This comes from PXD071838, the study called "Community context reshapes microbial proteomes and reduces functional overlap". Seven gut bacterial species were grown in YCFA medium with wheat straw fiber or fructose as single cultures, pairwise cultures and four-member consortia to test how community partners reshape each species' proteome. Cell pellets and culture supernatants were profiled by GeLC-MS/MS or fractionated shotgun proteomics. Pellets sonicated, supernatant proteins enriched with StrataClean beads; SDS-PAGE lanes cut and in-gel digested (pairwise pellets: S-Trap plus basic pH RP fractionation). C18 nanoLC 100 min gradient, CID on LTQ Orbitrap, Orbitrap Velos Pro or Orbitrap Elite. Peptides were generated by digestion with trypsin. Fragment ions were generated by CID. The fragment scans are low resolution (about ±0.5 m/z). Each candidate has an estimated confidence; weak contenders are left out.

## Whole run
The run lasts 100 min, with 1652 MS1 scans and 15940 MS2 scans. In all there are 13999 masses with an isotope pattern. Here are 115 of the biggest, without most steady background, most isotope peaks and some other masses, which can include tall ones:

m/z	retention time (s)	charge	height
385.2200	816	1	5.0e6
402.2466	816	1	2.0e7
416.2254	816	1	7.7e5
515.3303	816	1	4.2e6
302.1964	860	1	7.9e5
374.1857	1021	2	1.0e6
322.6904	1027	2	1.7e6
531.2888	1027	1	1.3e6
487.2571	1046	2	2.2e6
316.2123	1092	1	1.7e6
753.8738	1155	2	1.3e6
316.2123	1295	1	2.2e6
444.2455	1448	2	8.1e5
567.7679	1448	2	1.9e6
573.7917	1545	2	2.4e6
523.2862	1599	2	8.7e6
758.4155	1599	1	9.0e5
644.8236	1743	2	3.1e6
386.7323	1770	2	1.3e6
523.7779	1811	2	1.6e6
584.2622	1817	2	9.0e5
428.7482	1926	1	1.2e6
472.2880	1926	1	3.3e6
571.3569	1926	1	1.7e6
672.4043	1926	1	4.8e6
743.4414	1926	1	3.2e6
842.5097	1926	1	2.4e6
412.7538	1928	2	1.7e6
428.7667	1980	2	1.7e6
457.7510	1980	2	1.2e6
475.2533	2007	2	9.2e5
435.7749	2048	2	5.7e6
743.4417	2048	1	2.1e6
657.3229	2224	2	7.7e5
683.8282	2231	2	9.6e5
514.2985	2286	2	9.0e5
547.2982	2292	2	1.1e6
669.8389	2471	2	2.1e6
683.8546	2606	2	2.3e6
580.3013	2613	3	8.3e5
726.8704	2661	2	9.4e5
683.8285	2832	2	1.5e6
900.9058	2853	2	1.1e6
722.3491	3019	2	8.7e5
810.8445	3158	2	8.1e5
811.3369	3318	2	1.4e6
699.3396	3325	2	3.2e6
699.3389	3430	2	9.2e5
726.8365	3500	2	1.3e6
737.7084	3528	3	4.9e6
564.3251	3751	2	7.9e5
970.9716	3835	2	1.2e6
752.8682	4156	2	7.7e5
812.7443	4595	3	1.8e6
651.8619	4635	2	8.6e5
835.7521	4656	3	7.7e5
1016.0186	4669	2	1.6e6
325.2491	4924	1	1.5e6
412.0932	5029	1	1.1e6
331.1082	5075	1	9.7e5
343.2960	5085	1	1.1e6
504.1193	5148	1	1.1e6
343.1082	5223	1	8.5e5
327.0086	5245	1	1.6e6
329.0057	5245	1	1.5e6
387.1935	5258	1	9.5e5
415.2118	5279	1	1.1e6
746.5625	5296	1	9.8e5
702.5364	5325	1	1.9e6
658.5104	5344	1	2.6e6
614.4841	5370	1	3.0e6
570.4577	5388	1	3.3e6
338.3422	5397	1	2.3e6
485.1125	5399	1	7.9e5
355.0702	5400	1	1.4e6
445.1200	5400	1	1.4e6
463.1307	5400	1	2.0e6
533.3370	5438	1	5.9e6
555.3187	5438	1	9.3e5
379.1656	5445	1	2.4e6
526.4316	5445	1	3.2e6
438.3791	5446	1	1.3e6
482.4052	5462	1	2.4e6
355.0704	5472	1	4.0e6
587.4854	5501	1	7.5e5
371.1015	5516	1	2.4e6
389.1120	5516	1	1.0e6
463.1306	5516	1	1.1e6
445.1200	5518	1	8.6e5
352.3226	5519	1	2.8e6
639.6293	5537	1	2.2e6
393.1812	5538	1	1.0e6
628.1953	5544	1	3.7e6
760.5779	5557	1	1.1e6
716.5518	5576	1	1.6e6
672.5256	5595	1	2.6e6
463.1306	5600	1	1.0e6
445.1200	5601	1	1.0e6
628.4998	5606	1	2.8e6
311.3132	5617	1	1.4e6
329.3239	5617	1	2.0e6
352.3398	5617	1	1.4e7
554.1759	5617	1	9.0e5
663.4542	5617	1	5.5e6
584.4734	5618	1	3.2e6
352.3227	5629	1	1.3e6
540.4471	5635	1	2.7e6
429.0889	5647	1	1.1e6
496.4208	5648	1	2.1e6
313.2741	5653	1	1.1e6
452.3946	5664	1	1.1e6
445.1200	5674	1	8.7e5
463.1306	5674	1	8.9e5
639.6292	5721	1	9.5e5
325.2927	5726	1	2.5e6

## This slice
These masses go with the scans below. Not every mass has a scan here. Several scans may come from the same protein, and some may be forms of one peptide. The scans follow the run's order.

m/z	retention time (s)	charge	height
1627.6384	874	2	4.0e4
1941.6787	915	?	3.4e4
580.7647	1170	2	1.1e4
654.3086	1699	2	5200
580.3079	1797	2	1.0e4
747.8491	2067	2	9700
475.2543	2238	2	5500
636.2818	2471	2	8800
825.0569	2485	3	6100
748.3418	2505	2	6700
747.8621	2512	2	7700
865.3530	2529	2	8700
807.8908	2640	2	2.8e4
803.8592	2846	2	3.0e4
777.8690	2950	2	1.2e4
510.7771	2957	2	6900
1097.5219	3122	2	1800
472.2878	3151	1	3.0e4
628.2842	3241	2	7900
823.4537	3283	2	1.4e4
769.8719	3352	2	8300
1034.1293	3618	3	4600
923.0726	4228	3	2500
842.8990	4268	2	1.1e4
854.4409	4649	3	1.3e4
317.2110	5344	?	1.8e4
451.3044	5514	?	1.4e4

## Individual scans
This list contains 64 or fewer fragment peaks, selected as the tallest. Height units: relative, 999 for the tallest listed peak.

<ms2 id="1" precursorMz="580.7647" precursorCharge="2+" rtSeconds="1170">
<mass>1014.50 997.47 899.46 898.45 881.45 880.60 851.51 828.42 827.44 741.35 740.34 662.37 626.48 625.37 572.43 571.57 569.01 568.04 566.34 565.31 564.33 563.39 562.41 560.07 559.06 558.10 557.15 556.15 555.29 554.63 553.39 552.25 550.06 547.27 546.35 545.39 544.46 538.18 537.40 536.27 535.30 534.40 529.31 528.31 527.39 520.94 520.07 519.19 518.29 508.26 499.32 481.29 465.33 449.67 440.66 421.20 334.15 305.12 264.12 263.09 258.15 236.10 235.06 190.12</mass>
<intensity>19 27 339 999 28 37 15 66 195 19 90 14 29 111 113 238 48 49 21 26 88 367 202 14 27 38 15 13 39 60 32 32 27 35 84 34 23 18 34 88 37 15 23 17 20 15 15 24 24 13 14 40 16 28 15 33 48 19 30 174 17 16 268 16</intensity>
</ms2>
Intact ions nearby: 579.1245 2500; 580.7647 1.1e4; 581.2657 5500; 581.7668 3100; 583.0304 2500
Annotated peaks: 235.06 = a2+, 263.09 = b2+, 334.15 = b3+, 421.20 = b4+, 481.29 = y4+, 518.29 = b5-H2O+, 536.27 = b5+, 537.40 = b5+ isotope, 571.57 = precursor-H2O++, 625.37 = y6+, 626.48 = y6+ isotope, 740.34 = y7+, 741.35 = y7+ isotope, 827.44 = y8+, 828.42 = y8+ isotope, 898.45 = y9+, 899.46 = y9+ isotope
Candidate: YVASDGSGNYK (almost certain, 99%)
Protein: Uncharacterized protein (SAMN02745229_03759, A0A1M6EN11, Butyrivibrio fibrisolvens)

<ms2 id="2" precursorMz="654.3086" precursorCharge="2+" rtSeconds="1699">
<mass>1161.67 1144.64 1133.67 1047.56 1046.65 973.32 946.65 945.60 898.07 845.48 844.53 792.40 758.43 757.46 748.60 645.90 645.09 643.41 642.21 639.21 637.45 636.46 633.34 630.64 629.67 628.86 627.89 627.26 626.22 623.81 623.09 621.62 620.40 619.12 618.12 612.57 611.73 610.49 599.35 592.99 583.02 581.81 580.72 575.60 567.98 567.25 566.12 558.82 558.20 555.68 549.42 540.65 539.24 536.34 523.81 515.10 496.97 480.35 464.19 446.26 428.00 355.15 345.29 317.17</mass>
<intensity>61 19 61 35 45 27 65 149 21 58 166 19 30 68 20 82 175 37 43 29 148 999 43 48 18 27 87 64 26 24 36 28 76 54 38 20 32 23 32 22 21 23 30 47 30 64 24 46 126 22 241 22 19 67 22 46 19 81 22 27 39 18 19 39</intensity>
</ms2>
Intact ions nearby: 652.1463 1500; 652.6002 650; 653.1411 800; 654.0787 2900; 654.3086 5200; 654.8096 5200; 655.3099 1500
Annotated peaks: 345.29 = b4-H2O+, 446.26 = b5-H2O+, 480.35 = y4+, 643.41 = y5+, 645.09 = precursor-H2O++, 757.46 = y6+, 758.43 = y6+ isotope, 844.53 = y7+, 845.48 = y7+ isotope, 945.60 = y8+, 946.65 = y8+ isotope, 1046.65 = y9+, 1047.56 = y9+ isotope, 1133.67 = y10+, 1144.64 = b11-NH3+, 1161.67 = b11+
Candidate: SSSTTSNYYGIK (almost certain, 99%)
Protein: Uncharacterized protein (SAMN02745229_03759, A0A1M6EN11, Butyrivibrio fibrisolvens)

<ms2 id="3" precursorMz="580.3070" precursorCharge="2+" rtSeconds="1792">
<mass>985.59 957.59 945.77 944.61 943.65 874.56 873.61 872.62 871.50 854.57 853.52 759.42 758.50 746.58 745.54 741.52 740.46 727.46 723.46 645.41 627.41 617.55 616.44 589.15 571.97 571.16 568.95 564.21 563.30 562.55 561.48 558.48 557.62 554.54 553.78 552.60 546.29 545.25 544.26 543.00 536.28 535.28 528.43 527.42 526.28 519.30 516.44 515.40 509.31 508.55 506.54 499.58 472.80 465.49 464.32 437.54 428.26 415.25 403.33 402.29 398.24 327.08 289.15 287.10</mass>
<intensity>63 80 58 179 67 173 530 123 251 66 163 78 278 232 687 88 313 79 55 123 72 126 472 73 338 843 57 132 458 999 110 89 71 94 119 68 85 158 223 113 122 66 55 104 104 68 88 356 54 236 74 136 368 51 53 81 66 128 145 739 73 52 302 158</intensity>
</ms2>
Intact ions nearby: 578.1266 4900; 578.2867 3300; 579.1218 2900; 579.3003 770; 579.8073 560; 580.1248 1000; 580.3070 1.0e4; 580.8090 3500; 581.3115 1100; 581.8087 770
Annotated peaks: 287.10 = b4+, 289.15 = y2+, 398.24 = b5-NH3+, 402.29 = y3+, 403.33 = y3+ isotope, 415.25 = b5+, 437.54 = y7++, 472.80 = y8++, 508.55 = y9++, 515.40 = y4+, 516.44 = y4+ isotope, 526.28 = b6-H2O+, 544.26 = b6+, 571.16 = precursor-H2O++, 616.44 = y5+, 617.55 = y5+ isotope, 627.41 = b7-H2O+, 645.41 = b7+, 727.46 = y6-H2O+, 740.46 = b8-H2O+, 741.52 = b8-H2O+ isotope, 745.54 = y6+, 746.58 = y6+ isotope, 758.50 = b8+, 759.42 = b8+ isotope, 853.52 = b9-H2O+, 871.50 = b9+, 872.62 = b9+ isotope, 873.61 = y7+, 874.56 = y7+ isotope, 944.61 = y8+, 945.77 = y8+ isotope, 957.59 = a10+, 985.59 = b10+
Candidate: GSAAQETILNR (almost certain, 99%)
Protein: Uncharacterized protein (SAMN02745229_03759, A0A1M6EN11, Butyrivibrio fibrisolvens)

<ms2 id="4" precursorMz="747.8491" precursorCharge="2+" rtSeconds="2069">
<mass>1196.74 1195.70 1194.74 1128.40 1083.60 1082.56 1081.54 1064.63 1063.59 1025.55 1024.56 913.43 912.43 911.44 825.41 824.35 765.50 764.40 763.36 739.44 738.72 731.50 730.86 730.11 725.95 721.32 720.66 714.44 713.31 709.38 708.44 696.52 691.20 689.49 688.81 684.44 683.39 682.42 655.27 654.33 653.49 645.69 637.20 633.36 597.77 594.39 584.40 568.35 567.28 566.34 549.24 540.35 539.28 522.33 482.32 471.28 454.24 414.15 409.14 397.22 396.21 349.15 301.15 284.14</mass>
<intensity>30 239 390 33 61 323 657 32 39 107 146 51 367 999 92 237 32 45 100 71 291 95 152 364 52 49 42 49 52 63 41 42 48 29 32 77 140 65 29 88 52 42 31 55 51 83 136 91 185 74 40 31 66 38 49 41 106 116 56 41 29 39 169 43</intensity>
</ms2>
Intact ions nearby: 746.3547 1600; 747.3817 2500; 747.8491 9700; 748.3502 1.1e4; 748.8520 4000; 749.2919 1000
Annotated peaks: 284.14 = b3-NH3+, 301.15 = b3+, 349.15 = y3+, 396.21 = b4-H2O+, 397.22 = b4-NH3+, 414.15 = b4+, 454.24 = b5-NH3+, 471.28 = b5+, 566.34 = b6-H2O+, 567.28 = b6-NH3+, 568.35 = b6-NH3+ isotope, 584.40 = b6+, 594.39 = y6+, 654.33 = b7-NH3+, 655.27 = b7-NH3+ isotope, 709.38 = y7+, 738.72 = precursor-H2O++, 824.35 = y8+, 825.41 = y8+ isotope, 911.44 = y9+, 912.43 = y9+ isotope, 1024.56 = y10+, 1025.55 = y10+ isotope, 1063.59 = y11-H2O+, 1064.63 = y11-H2O+ isotope, 1081.54 = y11+, 1082.56 = y11+ isotope, 1194.74 = y12+, 1195.70 = y12+ isotope
Candidate: NGELGLSDDSSATTK (almost certain, 99%)
Protein: Uncharacterized protein (SAMN02745229_03759, A0A1M6EN11, Butyrivibrio fibrisolvens)

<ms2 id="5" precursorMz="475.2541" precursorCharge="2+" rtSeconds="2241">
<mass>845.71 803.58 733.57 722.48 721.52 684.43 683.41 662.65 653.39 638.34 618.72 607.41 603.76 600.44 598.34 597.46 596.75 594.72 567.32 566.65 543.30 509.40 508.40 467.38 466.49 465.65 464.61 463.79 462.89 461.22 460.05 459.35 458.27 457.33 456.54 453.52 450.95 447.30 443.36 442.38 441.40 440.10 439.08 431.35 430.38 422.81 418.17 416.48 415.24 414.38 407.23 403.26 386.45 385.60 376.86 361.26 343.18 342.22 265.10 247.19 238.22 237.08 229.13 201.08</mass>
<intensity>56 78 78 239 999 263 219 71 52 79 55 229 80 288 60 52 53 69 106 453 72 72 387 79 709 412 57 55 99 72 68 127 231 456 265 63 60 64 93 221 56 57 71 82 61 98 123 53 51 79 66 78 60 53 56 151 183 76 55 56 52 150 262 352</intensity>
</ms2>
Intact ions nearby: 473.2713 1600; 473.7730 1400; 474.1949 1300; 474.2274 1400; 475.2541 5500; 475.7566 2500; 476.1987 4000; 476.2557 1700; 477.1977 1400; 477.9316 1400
Annotated peaks: 201.08 = a2+, 229.13 = b2+, 343.18 = b3+, 361.26 = y6++, 407.23 = y3+, 418.17 = y7++, 442.38 = b4+, 466.49 = precursor-H2O++, 508.40 = y4+, 509.40 = y4+ isotope, 543.30 = b5+, 607.41 = y5+, 638.34 = b6-H2O+, 721.52 = y6+, 722.48 = y6+ isotope, 803.58 = b7+
Candidate: DINVTIM(ox)K (highly likely, 90%)
Protein: ABC-2 type transport system permease protein (SAMN02745229_03653, A0A1M6E427, Butyrivibrio fibrisolvens)

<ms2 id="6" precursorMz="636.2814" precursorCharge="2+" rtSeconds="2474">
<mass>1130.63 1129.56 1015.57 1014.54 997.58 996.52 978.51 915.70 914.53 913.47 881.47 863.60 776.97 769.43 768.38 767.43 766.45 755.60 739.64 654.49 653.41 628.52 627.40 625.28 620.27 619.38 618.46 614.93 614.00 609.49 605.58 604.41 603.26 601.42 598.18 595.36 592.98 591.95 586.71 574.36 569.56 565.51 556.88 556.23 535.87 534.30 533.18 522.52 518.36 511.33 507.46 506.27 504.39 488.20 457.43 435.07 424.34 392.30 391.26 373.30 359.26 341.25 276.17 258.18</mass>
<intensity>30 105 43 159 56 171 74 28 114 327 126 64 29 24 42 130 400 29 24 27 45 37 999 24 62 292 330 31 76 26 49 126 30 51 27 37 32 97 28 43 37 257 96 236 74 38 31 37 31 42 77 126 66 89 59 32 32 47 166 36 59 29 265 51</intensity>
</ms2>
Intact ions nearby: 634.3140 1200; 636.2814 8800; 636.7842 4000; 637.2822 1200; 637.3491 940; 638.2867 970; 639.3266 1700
Annotated peaks: 276.17 = y2+, 341.25 = b4-H2O+, 359.26 = b4+, 373.30 = y3-H2O+, 391.26 = y3+, 392.30 = y3+ isotope, 488.20 = b5-H2O+, 504.39 = y4+, 506.27 = b5+, 565.51 = y9++, 591.95 = y10-H2O++, 619.38 = y5+, 620.27 = y5+ isotope, 627.40 = precursor-H2O++, 653.41 = b6+, 766.45 = y6+, 767.43 = y6+ isotope, 768.38 = b7+, 769.43 = b7+ isotope, 881.47 = b8+, 913.47 = y7+, 914.53 = y7+ isotope, 978.51 = b9-H2O+, 996.52 = b9+ or y8-H2O+, 1014.54 = y8+, 1015.57 = y8+ isotope, 1129.56 = y9+, 1130.63 = y9+ isotope
Candidate: AADTFM(ox)DLDTR (almost certain, 99%)
Protein: Uncharacterized protein (SAMN02745229_03759, A0A1M6EN11, Butyrivibrio fibrisolvens)

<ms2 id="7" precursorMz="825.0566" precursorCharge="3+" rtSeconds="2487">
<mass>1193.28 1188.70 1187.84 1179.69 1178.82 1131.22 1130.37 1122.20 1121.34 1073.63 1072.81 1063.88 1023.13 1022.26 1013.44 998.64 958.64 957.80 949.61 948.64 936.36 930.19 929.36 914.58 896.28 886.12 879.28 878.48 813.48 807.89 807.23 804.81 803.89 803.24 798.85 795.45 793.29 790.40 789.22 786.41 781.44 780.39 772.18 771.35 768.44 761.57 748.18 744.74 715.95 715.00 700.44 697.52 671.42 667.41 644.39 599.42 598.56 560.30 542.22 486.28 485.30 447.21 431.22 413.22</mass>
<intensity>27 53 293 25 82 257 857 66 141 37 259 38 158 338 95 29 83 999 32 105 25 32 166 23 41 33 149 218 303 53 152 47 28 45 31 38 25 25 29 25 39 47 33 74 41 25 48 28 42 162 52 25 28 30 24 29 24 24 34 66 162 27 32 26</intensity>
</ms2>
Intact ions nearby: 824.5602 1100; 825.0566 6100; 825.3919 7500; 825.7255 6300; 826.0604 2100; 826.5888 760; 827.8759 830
Annotated peaks: 413.22 = b4-H2O+, 431.22 = b4+, 447.21 = y4+, 560.30 = b5+, 667.41 = y6+, 671.42 = y12++, 715.00 = y13++, 771.35 = y14++, 795.45 = y7+, 878.48 = y16++ or y8-H2O+, 896.28 = y8+, 929.36 = y17++, 948.64 = y18-H2O++, 957.80 = y18++, 1022.26 = y19++, 1072.81 = y20++, 1121.34 = y21-H2O++ or y21-NH3++, 1130.37 = y21++, 1178.82 = y22-H2O++, 1187.84 = y22++
Candidate: VDDTEGTITLSTDKTTQGYEGNK (almost certain, 99%)
Protein: Uncharacterized protein (SAMN02745229_03759, A0A1M6EN11, Butyrivibrio fibrisolvens)

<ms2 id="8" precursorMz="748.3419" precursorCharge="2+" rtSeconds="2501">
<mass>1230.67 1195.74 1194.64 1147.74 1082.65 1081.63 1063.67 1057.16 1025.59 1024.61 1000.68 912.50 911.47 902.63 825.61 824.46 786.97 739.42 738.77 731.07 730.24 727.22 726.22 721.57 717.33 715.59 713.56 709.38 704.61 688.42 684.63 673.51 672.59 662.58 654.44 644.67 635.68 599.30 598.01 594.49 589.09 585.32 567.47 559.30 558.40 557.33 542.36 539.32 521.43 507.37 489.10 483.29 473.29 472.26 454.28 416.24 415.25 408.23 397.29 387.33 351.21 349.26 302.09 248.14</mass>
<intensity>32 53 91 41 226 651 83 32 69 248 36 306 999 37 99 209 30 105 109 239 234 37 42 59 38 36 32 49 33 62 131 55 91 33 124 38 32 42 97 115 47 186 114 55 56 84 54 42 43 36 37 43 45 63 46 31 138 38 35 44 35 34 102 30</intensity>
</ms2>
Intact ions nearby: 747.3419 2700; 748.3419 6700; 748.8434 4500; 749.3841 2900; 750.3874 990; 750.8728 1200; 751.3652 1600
Compared with scan 4, the neutral mass is about 0.99 Da heavier. Recurring here: that scan's y3+, y6+, y7+, y8+, y9+, y10+, y11+ and y12+.
Annotated peaks: 248.14 = y2+, 302.09 = b3+, 349.26 = y3+, 387.33 = a4+, 397.29 = b4-H2O+, 415.25 = b4+, 416.24 = b4+ isotope, 454.28 = b5-H2O+, 472.26 = b5+, 507.37 = y5+, 557.33 = a6+, 567.47 = b6-H2O+, 585.32 = b6+, 594.49 = y6+, 598.01 = y12++, 654.44 = b7-H2O+, 662.58 = y13++, 709.38 = y7+, 739.42 = precursor-H2O++, 824.46 = y8+, 825.61 = y8+ isotope, 911.47 = y9+, 912.50 = y9+ isotope, 1024.61 = y10+, 1025.59 = y10+ isotope, 1081.63 = y11+, 1082.65 = y11+ isotope, 1194.64 = y12+, 1195.74 = y12+ isotope, 1230.67 = b13-H2O+
Candidate: N(deam)GELGLSDDSSATTK (almost certain, 98%)
Protein: Uncharacterized protein (SAMN02745229_03759, A0A1M6EN11, Butyrivibrio fibrisolvens)

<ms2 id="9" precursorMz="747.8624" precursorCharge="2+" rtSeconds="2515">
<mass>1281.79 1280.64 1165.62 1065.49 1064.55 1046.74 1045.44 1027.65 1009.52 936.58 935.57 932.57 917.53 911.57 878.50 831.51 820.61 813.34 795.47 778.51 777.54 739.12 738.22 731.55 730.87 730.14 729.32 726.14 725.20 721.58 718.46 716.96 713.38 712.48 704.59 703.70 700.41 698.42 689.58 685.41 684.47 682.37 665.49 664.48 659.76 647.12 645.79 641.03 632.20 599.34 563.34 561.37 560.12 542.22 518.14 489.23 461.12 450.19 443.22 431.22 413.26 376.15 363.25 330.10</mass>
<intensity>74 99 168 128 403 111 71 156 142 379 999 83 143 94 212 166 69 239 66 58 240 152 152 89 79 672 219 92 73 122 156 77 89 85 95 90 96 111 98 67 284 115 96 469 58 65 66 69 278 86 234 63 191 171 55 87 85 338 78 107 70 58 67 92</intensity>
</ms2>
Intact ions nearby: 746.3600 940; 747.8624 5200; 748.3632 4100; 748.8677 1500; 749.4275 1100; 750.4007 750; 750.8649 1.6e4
Compared with scan 7, this peptide measures about 978.44 Da lighter. Recurring here: scan 7's b4+ and b5+. Shifted by that mass, divided by the ion's charge: scan 7's y21++ to 641.03 (y12++ here), y22++ to 698.42 (y13++ here).
Annotated peaks: 330.10 = b3+, 363.25 = y3+, 413.26 = b4-H2O+, 431.22 = b4+, 450.19 = y4+, 542.22 = b5-H2O+, 560.12 = b5+, 563.34 = y5+, 599.34 = b6-H2O+, 641.03 = y12++, 664.48 = y6+, 665.49 = y6+ isotope, 698.42 = y13++, 700.41 = b7-H2O+, 718.46 = b7+, 777.54 = y7+, 778.51 = y7+ isotope, 813.34 = b8-H2O+, 831.51 = b8+, 878.50 = y8+, 917.53 = y9-H2O+, 932.57 = b9+, 935.57 = y9+, 936.58 = y9+ isotope, 1027.65 = b10-H2O+, 1045.44 = b10+, 1064.55 = y10+, 1065.49 = y10+ isotope, 1165.62 = y11+, 1280.64 = y12+, 1281.79 = y12+ isotope
Candidate: VDDTEGTITLSTDK (almost certain, 99%)
Protein: Uncharacterized protein (SAMN02745229_03759, A0A1M6EN11, Butyrivibrio fibrisolvens)

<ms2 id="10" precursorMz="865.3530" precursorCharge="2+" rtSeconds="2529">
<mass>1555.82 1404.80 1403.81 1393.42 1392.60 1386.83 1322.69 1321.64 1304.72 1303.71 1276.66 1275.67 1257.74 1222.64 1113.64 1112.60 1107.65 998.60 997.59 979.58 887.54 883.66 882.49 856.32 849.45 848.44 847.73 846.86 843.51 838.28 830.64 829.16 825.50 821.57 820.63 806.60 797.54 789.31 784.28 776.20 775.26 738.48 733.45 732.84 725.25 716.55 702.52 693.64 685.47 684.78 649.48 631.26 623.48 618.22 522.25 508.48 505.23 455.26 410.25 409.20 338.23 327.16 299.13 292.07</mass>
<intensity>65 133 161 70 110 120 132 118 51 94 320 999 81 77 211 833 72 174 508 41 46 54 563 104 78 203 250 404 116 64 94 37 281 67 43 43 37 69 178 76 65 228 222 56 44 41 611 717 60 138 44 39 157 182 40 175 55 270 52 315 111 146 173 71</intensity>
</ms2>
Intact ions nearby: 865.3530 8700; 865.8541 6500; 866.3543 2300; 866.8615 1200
Annotated peaks: 299.13 = a2+, 327.16 = b2+, 338.23 = y2+, 409.20 = y3+, 410.25 = y3+ isotope, 455.26 = b3+, 508.48 = y4+, 623.48 = y5+, 693.64 = y12-H2O++, 702.52 = y12++, 733.45 = b5+, 738.48 = y6+, 784.28 = y13++, 825.50 = y7+, 848.44 = b6+, 849.45 = b6+ isotope, 856.32 = precursor-H2O++, 882.49 = y8+, 883.66 = y8+ isotope, 887.54 = b7-H2O+, 979.58 = y9-H2O+, 997.59 = y9+, 998.60 = y9+ isotope, 1107.65 = b9+, 1112.60 = y10+, 1113.64 = y10+ isotope, 1222.64 = b10+, 1275.67 = y11+, 1276.66 = y11+ isotope, 1303.71 = b11-H2O+, 1321.64 = b11+, 1392.60 = b12+, 1393.42 = b12+ isotope, 1403.81 = y12+, 1404.80 = y12+ isotope, 1555.82 = b13+
Candidate: YYQYDDGSDDVAYR (almost certain, 99%)
Protein: Uncharacterized protein (SAMN02745229_03759, A0A1M6EN11, Butyrivibrio fibrisolvens)

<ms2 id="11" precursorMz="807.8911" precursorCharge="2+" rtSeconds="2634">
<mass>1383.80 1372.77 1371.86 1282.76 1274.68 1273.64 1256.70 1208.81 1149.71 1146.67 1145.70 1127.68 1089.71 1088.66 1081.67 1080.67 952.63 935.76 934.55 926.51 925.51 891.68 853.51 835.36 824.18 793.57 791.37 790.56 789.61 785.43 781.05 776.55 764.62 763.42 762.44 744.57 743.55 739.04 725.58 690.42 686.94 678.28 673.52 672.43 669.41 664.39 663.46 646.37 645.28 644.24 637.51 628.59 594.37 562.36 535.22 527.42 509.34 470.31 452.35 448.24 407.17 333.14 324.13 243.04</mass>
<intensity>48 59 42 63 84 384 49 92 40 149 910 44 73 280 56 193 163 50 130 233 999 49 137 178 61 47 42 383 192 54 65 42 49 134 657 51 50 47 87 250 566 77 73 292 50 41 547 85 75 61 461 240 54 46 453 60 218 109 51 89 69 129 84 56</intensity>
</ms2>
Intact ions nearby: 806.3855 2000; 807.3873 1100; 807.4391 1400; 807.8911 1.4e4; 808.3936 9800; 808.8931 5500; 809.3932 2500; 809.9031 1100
Annotated peaks: 243.04 = b2+, 324.13 = b3-H2O+, 333.14 = y3+, 448.24 = y4+, 452.35 = b4-H2O+, 470.31 = b4+, 509.34 = b5-H2O+, 527.42 = b5+, 535.22 = y5+, 628.59 = y11-H2O++, 637.51 = y11++, 645.28 = y6-H2O+, 646.37 = y6-NH3+, 663.46 = y6+, 664.39 = y6+ isotope, 672.43 = b6-H2O+, 686.94 = y12++, 690.42 = b6+, 743.55 = y13++, 744.57 = y7-H2O+, 762.44 = y7+, 763.42 = y7+ isotope, 835.36 = b7-H2O+, 853.51 = b7+, 925.51 = y8+, 926.51 = y8+ isotope, 934.55 = b8-H2O+, 952.63 = b8+, 1080.67 = b9+, 1081.67 = b9+ isotope, 1088.66 = y9+, 1089.71 = y9+ isotope, 1127.68 = y10-H2O+, 1145.70 = y10+, 1146.67 = y10+ isotope, 1149.71 = b10-H2O+, 1256.70 = y11-NH3+, 1273.64 = y11+, 1274.68 = y11+ isotope, 1282.76 = b11+, 1372.77 = y12+, 1383.80 = b12+
Candidate: ELVQGYYVQSDTGR (almost certain, 99%)
Protein: Uncharacterized protein (SAMN02745229_03759, A0A1M6EN11, Butyrivibrio fibrisolvens)

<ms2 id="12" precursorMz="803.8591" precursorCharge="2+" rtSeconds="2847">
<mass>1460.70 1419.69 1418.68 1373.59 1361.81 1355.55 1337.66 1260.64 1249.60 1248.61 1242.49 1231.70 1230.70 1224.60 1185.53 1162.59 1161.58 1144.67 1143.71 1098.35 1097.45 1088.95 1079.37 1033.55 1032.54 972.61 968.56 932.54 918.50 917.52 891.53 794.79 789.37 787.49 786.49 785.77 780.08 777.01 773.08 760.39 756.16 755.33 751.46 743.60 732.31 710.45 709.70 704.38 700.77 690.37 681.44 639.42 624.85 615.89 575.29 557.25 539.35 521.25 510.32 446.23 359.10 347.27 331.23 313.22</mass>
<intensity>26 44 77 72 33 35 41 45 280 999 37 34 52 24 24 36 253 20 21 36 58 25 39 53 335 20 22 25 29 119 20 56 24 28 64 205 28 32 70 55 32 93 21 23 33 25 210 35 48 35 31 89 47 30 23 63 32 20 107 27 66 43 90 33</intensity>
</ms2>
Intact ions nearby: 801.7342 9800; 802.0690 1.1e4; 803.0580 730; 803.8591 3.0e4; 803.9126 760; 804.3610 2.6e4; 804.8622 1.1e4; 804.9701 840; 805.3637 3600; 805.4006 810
Annotated peaks: 331.23 = a4+, 347.27 = y3+, 446.23 = b5+, 510.32 = y4+, 557.25 = b6-H2O+, 575.29 = b6+, 624.85 = y10++, 639.42 = y5+, 681.44 = y11++, 690.37 = b7+, 709.70 = y12++, 760.39 = y13++, 917.52 = y7+, 918.50 = y7+ isotope, 968.56 = b9+, 1032.54 = y8+, 1033.55 = y8+ isotope, 1097.45 = b10+, 1098.35 = b10+ isotope, 1161.58 = y9+, 1162.59 = y9+ isotope, 1242.49 = b11-H2O+, 1248.61 = y10+, 1249.60 = y10+ isotope, 1260.64 = b11+, 1355.55 = b12-H2O+, 1361.81 = y11+, 1373.59 = b12+, 1418.68 = y12+, 1419.69 = y12+ isotope, 1460.70 = b13+
Candidate: STGISEDDYEYLSK (almost certain, 99%)
Protein: ABC-2 type transport system permease protein (SAMN02745229_03653, A0A1M6E427, Butyrivibrio fibrisolvens)

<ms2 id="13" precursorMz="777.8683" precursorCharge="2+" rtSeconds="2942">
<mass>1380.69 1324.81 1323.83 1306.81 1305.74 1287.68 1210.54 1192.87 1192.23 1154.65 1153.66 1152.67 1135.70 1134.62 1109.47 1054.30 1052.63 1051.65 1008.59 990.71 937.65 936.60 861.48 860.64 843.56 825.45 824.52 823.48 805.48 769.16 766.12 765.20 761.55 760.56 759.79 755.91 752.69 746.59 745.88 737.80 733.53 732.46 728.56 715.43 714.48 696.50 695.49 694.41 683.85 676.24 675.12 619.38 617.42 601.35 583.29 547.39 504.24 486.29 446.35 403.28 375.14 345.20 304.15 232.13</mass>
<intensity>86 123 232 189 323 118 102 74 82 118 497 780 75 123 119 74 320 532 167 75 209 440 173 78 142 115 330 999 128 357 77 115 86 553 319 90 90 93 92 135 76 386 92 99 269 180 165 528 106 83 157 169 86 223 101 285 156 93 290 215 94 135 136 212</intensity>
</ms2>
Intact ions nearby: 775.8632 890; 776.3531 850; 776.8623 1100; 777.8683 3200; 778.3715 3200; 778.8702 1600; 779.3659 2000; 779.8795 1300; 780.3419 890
Annotated peaks: 232.13 = y2+, 304.15 = b3+, 345.20 = y3+, 403.28 = b4+, 446.35 = y4+, 486.29 = b5-H2O+, 504.24 = b5+, 547.39 = y5+, 601.35 = b6-H2O+, 619.38 = b6+, 683.85 = y12++, 694.41 = y6+, 695.49 = y6+ isotope, 714.48 = b7-H2O+, 715.43 = b7-H2O+ isotope, 732.46 = b7+, 733.53 = b7+ isotope, 769.16 = precursor-H2O++, 805.48 = y7-H2O+, 823.48 = y7+, 824.52 = y7+ isotope, 843.56 = b8-H2O+, 861.48 = b8+, 936.60 = y8+, 937.65 = y8+ isotope, 1008.59 = b9+, 1051.65 = y9+, 1052.63 = y9+ isotope, 1109.47 = b10+, 1134.62 = y10-H2O+, 1152.67 = y10+, 1153.66 = y10+ isotope, 1210.54 = b11+, 1305.74 = b12-H2O+, 1306.81 = b12-H2O+ isotope, 1323.83 = b12+, 1324.81 = b12+ isotope, 1380.69 = b13+
Candidate: TSDVTDLEM(ox)TTIGR (almost certain, 99%)
Protein: Uncharacterized protein (SAMN02745229_03759, A0A1M6EN11, Butyrivibrio fibrisolvens)

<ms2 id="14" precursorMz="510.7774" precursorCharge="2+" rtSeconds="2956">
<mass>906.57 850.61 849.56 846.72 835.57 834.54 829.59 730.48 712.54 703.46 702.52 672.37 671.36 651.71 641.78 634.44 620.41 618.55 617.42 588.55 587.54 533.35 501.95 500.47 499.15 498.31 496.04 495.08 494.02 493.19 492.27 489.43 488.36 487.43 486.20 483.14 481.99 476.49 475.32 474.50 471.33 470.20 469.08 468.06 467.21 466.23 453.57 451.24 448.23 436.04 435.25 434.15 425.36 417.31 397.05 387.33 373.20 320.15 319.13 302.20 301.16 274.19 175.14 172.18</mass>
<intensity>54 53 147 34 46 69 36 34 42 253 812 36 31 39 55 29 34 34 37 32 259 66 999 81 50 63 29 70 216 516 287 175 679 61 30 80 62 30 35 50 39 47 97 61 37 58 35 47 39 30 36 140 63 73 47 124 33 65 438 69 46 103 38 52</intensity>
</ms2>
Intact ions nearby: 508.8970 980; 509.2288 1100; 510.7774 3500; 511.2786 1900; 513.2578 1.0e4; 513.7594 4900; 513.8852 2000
Annotated peaks: 172.18 = b2+, 175.14 = y1+, 274.19 = y2+, 301.16 = b3-H2O+, 302.20 = b3-NH3+, 319.13 = b3+, 387.33 = y3+, 434.15 = b4+, 435.25 = b4+ isotope, 488.36 = y4+, 489.43 = y4+ isotope, 501.95 = precursor-H2O++, 533.35 = b5+, 587.54 = y5+, 588.55 = y5+ isotope, 634.44 = b6+, 702.52 = y6+, 703.46 = y6+ isotope, 730.48 = b7-NH3+, 849.56 = y7+, 850.61 = y7+ isotope, 906.57 = y8+
Candidate: NGFDVTIVR (almost certain, 99%)
Protein: ABC-2 type transport system permease protein (SAMN02745229_03653, A0A1M6E427, Butyrivibrio fibrisolvens)

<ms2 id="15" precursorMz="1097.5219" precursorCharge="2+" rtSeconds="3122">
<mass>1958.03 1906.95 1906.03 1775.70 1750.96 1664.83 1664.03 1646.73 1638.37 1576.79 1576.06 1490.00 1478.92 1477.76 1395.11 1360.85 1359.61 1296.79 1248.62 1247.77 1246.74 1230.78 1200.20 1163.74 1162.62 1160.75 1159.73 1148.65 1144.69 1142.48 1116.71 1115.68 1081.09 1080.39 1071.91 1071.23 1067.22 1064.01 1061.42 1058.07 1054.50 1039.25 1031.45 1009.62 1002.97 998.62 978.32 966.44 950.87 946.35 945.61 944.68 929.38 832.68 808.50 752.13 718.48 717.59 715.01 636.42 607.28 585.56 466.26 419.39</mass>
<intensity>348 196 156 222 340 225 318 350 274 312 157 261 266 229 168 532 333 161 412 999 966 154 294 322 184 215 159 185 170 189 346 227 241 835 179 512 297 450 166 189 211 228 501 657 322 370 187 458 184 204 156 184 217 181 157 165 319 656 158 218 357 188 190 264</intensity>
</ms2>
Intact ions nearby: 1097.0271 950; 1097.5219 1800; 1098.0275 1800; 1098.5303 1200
Annotated peaks: 717.59 = y6+, 718.48 = y6+ isotope, 832.68 = y15++, 944.68 = y8+, 998.62 = y18++, 1031.45 = y9+, 1039.25 = y19-H2O++, 1160.75 = y10+, 1163.74 = b11+, 1230.78 = y11-NH3+, 1247.77 = y11+, 1248.62 = y11+ isotope, 1360.85 = y12+, 1477.76 = b14+, 1490.00 = y13+, 1576.79 = y14+, 1664.03 = y15+, 1750.96 = y16+, 1906.03 = b18+, 1906.95 = b18+ isotope
Candidate: VVNMSSSEISQ(deam)SNIADIENR (highly likely, 85%); or VVNMSSSEISQSN(deam)IADIENR (less likely, 5%)
The peaks do not settle the modification site.
Protein: Uncharacterized protein (SAMN02745229_03759, A0A1M6EN11, Butyrivibrio fibrisolvens)

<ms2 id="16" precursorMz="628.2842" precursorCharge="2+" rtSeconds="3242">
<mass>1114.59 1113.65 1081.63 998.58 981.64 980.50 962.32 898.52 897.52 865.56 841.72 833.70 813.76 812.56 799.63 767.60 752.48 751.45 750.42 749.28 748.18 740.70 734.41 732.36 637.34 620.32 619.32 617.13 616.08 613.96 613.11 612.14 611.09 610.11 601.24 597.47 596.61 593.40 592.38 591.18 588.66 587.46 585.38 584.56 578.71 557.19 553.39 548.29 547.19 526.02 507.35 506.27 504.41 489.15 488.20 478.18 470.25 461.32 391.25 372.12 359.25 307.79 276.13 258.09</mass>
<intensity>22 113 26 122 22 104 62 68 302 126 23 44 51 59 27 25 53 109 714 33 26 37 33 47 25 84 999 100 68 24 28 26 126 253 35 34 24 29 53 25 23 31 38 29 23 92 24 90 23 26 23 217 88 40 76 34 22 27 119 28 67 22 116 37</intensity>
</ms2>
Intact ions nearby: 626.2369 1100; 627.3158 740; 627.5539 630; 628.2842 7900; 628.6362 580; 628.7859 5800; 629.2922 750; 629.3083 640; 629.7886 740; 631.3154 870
Relative to scan 6, this peptide measures about 15.99 Da lighter. The peaks in common include scan 6's b4+, b5+, y2+, y3+ and y4+. Moved by the same mass: that scan's b6+ to 637.34, b8+ to 865.56, y6+ to 750.42, y7+ to 897.52, y8+ to 998.58.
Annotated peaks: 276.13 = y2+, 359.25 = b4+, 391.25 = y3+, 504.41 = y4+, 506.27 = b5+, 507.35 = b5+ isotope, 548.29 = y9-H2O++, 557.19 = y9++, 637.34 = b6+, 732.36 = y6-H2O+, 734.41 = b7-H2O+, 750.42 = y6+, 751.45 = y6+ isotope, 865.56 = b8+, 897.52 = y7+, 898.52 = y7+ isotope, 980.50 = b9+, 981.64 = b9+ isotope, 998.58 = y8+, 1081.63 = b10+, 1113.65 = y9+, 1114.59 = y9+ isotope
Candidate: AADTFMDLDTR (almost certain, 99%)
Protein: Uncharacterized protein (SAMN02745229_03759, A0A1M6EN11, Butyrivibrio fibrisolvens)

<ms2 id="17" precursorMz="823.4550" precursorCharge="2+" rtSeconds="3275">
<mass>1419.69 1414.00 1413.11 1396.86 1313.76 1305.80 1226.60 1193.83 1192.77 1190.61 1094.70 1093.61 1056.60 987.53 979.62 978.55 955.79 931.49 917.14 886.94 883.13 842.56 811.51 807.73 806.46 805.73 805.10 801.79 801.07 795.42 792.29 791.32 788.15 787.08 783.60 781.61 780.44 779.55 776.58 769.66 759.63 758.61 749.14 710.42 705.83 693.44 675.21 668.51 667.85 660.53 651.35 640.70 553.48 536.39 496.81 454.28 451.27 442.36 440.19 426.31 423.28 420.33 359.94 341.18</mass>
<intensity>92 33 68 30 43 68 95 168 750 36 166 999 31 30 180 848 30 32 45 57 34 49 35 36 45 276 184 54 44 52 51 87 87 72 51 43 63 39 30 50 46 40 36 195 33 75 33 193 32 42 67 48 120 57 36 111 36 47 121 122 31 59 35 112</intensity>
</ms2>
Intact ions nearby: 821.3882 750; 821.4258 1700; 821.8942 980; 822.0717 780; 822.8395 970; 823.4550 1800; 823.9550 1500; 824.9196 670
Annotated peaks: 341.18 = b3+, 420.33 = y4+, 426.31 = a4+, 454.28 = b4+, 536.39 = b5-NH3+, 553.48 = b5+, 651.35 = b6-NH3+, 668.51 = b6+, 693.44 = y7+, 710.42 = y14++, 780.44 = y8+, 978.55 = y10+, 979.62 = y10+ isotope, 1093.61 = y11+, 1094.70 = y11+ isotope, 1192.77 = y12+, 1193.83 = y12+ isotope, 1226.60 = b12+, 1305.80 = y13+, 1313.76 = b13+, 1419.69 = y14+
Candidate: IINIVDPTSSSVSVSK (almost certain, 99%)
Protein: Uncharacterized protein (SAMN02745229_03759, A0A1M6EN11, Butyrivibrio fibrisolvens)

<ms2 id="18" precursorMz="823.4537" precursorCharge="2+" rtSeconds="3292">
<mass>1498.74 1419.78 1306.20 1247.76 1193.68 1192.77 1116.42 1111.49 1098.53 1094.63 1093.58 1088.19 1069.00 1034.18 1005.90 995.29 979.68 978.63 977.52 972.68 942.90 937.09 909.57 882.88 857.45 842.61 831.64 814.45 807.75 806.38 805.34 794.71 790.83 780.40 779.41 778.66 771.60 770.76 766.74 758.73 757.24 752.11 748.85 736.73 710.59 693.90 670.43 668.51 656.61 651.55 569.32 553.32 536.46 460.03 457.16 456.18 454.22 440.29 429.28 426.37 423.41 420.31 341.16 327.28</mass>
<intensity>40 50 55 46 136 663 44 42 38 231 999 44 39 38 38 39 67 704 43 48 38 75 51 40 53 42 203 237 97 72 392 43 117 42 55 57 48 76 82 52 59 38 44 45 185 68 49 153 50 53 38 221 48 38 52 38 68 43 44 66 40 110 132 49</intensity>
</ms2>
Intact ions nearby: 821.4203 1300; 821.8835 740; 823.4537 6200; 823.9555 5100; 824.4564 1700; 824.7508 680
The same precursor as scan 17 and at about the same time. Recurring here: that scan's b5+, b6+, y4+, y10+, y11+, y12+, y14+ and y14++.
Annotated peaks: 341.16 = b3+, 420.31 = y4+, 426.37 = a4+, 454.22 = b4+, 536.46 = b5-NH3+, 553.32 = b5+, 651.55 = b6-NH3+, 668.51 = b6+, 710.59 = y14++, 766.74 = y15++, 814.45 = precursor-H2O++, 978.63 = y10+, 979.68 = y10+ isotope, 1093.58 = y11+, 1094.63 = y11+ isotope, 1192.77 = y12+, 1193.68 = y12+ isotope, 1419.78 = y14+
Candidate: IINIVDPTSSSVSVSK (almost certain, 99%)
Protein: Uncharacterized protein (SAMN02745229_03759, A0A1M6EN11, Butyrivibrio fibrisolvens)

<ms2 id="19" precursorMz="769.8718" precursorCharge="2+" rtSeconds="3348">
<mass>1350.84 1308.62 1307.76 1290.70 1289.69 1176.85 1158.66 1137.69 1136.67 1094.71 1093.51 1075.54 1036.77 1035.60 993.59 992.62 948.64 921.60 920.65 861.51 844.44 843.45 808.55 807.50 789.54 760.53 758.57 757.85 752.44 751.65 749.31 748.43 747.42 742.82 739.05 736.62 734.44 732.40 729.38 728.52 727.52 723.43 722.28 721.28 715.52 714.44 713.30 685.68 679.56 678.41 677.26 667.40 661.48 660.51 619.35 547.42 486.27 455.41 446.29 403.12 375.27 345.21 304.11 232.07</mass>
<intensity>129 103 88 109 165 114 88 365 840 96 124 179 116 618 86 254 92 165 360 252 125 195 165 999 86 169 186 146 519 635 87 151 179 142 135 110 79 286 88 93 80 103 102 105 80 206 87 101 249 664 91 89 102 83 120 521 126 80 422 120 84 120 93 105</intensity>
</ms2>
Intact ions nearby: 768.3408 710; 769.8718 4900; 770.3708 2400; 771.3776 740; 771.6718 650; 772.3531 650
Against scan 13, this peptide measures about 15.99 Da lighter. The peaks in common include scan 13's b3+, b6+, b7+, b8+, y3+, y4+ and y5+. Shifted by that mass: scan 13's b9+ to 992.62, b10+ to 1093.51, b12+ to 1307.76, y6+ to 678.41, y7+ to 807.50.
Annotated peaks: 304.11 = b3+, 345.21 = y3+, 375.27 = a4+, 446.29 = y4+, 486.27 = b5-H2O+, 547.42 = y5+, 619.35 = b6+, 661.48 = y6-NH3+, 678.41 = y6+, 679.56 = y6+ isotope, 714.44 = b7-H2O+, 715.52 = b7-H2O+ isotope, 732.40 = b7+, 807.50 = y7+, 808.55 = y7+ isotope, 843.45 = b8-H2O+, 844.44 = b8-H2O+ isotope, 861.51 = b8+, 920.65 = y8+, 921.60 = y8+ isotope, 992.62 = b9+, 993.59 = b9+ isotope, 1035.60 = y9+, 1036.77 = y9+ isotope, 1075.54 = b10-H2O+, 1093.51 = b10+, 1094.71 = b10+ isotope, 1136.67 = y10+, 1137.69 = y10+ isotope, 1289.69 = b12-H2O+, 1290.70 = b12-H2O+ isotope, 1307.76 = b12+, 1350.84 = y12+
Candidate: TSDVTDLEMTTIGR (almost certain, 99%)
Protein: Uncharacterized protein (SAMN02745229_03759, A0A1M6EN11, Butyrivibrio fibrisolvens)

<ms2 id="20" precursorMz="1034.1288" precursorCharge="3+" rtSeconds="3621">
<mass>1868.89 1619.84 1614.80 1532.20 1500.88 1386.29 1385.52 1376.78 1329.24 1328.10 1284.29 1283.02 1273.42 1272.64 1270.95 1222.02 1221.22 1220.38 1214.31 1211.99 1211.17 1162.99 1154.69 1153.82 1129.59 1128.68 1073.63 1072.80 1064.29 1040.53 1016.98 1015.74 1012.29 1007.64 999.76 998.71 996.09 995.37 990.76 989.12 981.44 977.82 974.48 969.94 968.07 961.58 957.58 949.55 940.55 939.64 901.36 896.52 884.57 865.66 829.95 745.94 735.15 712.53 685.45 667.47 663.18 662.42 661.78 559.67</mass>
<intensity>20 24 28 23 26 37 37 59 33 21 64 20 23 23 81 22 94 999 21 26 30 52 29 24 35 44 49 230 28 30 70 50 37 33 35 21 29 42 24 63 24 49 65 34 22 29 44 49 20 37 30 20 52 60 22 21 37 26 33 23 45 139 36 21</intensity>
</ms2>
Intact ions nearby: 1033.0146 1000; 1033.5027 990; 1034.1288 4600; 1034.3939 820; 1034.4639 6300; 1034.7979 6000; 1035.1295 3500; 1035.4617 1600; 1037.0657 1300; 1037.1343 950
Annotated peaks: 662.42 = b6+, 884.57 = y7+, 957.58 = b9+, 974.48 = y17++, 999.76 = y8+, 1072.80 = y19++, 1128.68 = y9+, 1129.59 = y9+ isotope, 1153.82 = b11+, 1220.38 = y22++, 1270.95 = y23++, 1500.88 = y13+, 1614.80 = y14+
Candidate: AYDPNTPPTPVM(ox)GENGEADEDYYILNAK (highly likely, 90%)
Protein: Uncharacterized protein (SAMN02745229_03759, A0A1M6EN11, Butyrivibrio fibrisolvens)

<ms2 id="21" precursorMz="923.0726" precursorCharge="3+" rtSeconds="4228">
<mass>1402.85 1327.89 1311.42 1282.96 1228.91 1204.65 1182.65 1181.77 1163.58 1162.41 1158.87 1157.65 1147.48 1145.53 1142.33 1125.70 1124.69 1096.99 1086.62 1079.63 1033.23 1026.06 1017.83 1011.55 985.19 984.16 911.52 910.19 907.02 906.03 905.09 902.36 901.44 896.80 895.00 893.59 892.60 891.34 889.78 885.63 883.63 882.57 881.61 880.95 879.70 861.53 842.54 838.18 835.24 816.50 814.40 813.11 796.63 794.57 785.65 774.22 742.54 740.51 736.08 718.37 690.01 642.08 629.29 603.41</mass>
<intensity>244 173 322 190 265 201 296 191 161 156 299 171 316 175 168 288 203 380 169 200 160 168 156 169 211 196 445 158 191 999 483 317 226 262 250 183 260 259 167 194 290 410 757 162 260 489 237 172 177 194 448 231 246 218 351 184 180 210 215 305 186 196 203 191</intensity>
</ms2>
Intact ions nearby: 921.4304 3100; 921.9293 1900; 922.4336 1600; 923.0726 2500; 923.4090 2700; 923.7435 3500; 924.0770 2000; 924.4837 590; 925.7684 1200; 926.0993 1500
Annotated peaks: 603.41 = y6+, 629.29 = b13++, 718.37 = y7+, 881.61 = y8+, 882.57 = y8+ isotope, 984.16 = y18++, 1124.69 = y10+, 1147.48 = b23++, 1162.41 = y22++, 1204.65 = b24++, 1311.42 = b26++
Candidate: ADSGLNDGADNNLDLTGGWYDAGDNVK (more likely than not, 80%)
Protein: Endoglucanase (SAMN02745229_01129, A0A1M5WQY6, Butyrivibrio fibrisolvens), if the peptide is right

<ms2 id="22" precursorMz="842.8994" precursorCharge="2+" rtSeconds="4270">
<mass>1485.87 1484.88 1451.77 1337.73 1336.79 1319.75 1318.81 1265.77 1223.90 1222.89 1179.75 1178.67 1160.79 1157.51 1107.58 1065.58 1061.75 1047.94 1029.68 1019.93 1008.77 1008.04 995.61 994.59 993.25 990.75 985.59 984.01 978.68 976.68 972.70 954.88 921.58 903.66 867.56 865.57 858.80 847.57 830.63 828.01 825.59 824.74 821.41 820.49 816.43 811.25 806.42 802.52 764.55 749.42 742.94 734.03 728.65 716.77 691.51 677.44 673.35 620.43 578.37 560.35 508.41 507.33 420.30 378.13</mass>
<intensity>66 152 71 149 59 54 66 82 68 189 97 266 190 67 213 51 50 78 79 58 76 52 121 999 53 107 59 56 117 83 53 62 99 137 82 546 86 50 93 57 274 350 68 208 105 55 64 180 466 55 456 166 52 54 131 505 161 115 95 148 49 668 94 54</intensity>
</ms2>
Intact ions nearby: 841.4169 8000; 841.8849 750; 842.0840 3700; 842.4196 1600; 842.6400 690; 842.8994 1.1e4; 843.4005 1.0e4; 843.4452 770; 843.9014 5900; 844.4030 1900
Annotated peaks: 420.30 = y4+, 507.33 = y5+, 508.41 = y5+ isotope, 560.35 = b5-H2O+, 578.37 = b5+, 620.43 = y6+, 673.35 = b6-H2O+, 677.44 = y7+, 691.51 = b6+, 734.03 = y14-H2O++, 742.94 = y14++, 764.55 = y8+, 802.52 = b7-H2O+, 820.49 = b7+, 821.41 = b7+ isotope, 847.57 = y9-H2O+, 865.57 = y9+, 921.58 = b8+, 994.59 = y10+, 995.61 = y10+ isotope, 1065.58 = b10+, 1107.58 = y11+, 1178.67 = b11+, 1179.75 = b11+ isotope, 1222.89 = y12+, 1223.90 = y12+ isotope, 1265.77 = b12+, 1318.81 = b13-H2O+, 1336.79 = b13+, 1337.73 = y13+, 1451.77 = b14+, 1484.88 = y14+, 1485.87 = y14+ isotope
Candidate: SIFDDIETSGISADSK (almost certain, 99%)
Protein: Uncharacterized protein (SAMN02745229_03759, A0A1M6EN11, Butyrivibrio fibrisolvens)

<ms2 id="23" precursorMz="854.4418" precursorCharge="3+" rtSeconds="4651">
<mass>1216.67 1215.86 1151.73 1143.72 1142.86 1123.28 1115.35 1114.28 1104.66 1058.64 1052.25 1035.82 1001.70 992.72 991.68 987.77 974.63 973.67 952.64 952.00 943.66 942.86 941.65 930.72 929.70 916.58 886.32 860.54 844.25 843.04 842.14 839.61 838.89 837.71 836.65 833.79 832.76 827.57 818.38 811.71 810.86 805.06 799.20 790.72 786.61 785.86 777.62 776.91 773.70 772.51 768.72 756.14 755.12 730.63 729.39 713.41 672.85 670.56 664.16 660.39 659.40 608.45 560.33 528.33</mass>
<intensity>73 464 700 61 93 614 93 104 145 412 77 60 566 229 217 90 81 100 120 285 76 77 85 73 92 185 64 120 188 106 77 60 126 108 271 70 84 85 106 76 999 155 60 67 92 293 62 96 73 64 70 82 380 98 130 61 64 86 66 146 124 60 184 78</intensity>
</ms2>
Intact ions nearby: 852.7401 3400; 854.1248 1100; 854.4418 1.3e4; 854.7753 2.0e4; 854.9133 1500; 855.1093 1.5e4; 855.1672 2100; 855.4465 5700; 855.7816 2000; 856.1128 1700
Annotated peaks: 560.33 = y5+, 608.45 = b11++, 659.40 = y6+, 660.39 = b6+, 672.85 = b12++, 713.41 = y7-NH3+, 729.39 = b13++, 785.86 = b14++, 810.86 = b22+++, 827.57 = y8-NH3+, 916.58 = b16++, 952.00 = b17++ or y17++, 991.68 = y9+, 992.72 = b18-H2O++, 1001.70 = b18++, 1058.64 = b19++, 1104.66 = y10+, 1114.28 = b20-H2O++, 1123.28 = b20++, 1151.73 = b21++, 1215.86 = b22++
Candidate: KEDSAETQVNLELLFNAVNEGKI (almost certain, 99%)
Protein: ABC-2 type transport system ATP-binding protein (SAMN04488494_3031, A0A1M7MX90, Xylanibacter ruminicola)

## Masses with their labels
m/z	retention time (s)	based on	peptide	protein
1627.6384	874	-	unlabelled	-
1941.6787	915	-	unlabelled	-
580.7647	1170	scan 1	YVASDGSGNYK	Uncharacterized protein (A0A1M6EN11)
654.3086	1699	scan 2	SSSTTSNYYGIK	Uncharacterized protein (A0A1M6EN11)
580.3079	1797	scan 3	GSAAQETILNR	Uncharacterized protein (A0A1M6EN11)
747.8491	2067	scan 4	NGELGLSDDSSATTK	Uncharacterized protein (A0A1M6EN11)
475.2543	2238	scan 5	DINVTIM(ox)K	ABC-2 type transport system permease protein (A0A1M6E427)
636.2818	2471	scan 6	AADTFM(ox)DLDTR	Uncharacterized protein (A0A1M6EN11)
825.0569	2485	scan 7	VDDTEGTITLSTDKTTQGYEGNK	Uncharacterized protein (A0A1M6EN11)
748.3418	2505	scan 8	N(deam)GELGLSDDSSATTK	Uncharacterized protein (A0A1M6EN11)
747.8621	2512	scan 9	VDDTEGTITLSTDK	Uncharacterized protein (A0A1M6EN11)
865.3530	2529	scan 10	YYQYDDGSDDVAYR	Uncharacterized protein (A0A1M6EN11)
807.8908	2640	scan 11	ELVQGYYVQSDTGR	Uncharacterized protein (A0A1M6EN11)
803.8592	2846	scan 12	STGISEDDYEYLSK	ABC-2 type transport system permease protein (A0A1M6E427)
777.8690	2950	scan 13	TSDVTDLEM(ox)TTIGR	Uncharacterized protein (A0A1M6EN11)
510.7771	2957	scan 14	NGFDVTIVR	ABC-2 type transport system permease protein (A0A1M6E427)
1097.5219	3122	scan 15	VVNMSSSEISQ(deam)SNIADIENR (site uncertain)	Uncharacterized protein (A0A1M6EN11)
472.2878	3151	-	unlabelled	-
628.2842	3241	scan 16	AADTFMDLDTR	Uncharacterized protein (A0A1M6EN11)
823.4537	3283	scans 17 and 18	IINIVDPTSSSVSVSK	Uncharacterized protein (A0A1M6EN11)
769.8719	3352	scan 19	TSDVTDLEMTTIGR	Uncharacterized protein (A0A1M6EN11)
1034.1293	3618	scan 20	AYDPNTPPTPVM(ox)GENGEADEDYYILNAK	Uncharacterized protein (A0A1M6EN11)
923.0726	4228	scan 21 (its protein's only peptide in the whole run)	ADSGLNDGADNNLDLTGGWYDAGDNVK (uncertain)	Endoglucanase (A0A1M5WQY6), if the peptide is right (rests on one peptide)
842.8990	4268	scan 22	SIFDDIETSGISADSK	Uncharacterized protein (A0A1M6EN11)
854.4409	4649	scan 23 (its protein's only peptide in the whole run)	KEDSAETQVNLELLFNAVNEGKI	ABC-2 type transport system ATP-binding protein (A0A1M7MX90) (rests on one peptide)
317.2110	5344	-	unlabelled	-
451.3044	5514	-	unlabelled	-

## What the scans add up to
- Scans 1, 2, 3, 4, 6, 7, 8, 9, 10, 11, 13, 15, 16, 17, 18, 19, 20 and 22: 14 peptides of Uncharacterized protein (SAMN02745229_03759, A0A1M6EN11, Butyrivibrio fibrisolvens). These scans cover residues 53-63, 147-174, 181-194, 209-222, 261-276, 308-338, 437-459, 816-830, 1856-1871, 2048-2061, 2093-2103 and 2146-2157 of its 3257 residues.
- Scans 5, 12 and 14: 3 peptides of ABC-2 type transport system permease protein (SAMN02745229_03653, A0A1M6E427, Butyrivibrio fibrisolvens). These scans cover residues 131-139 and 168-189 of its 458 residues.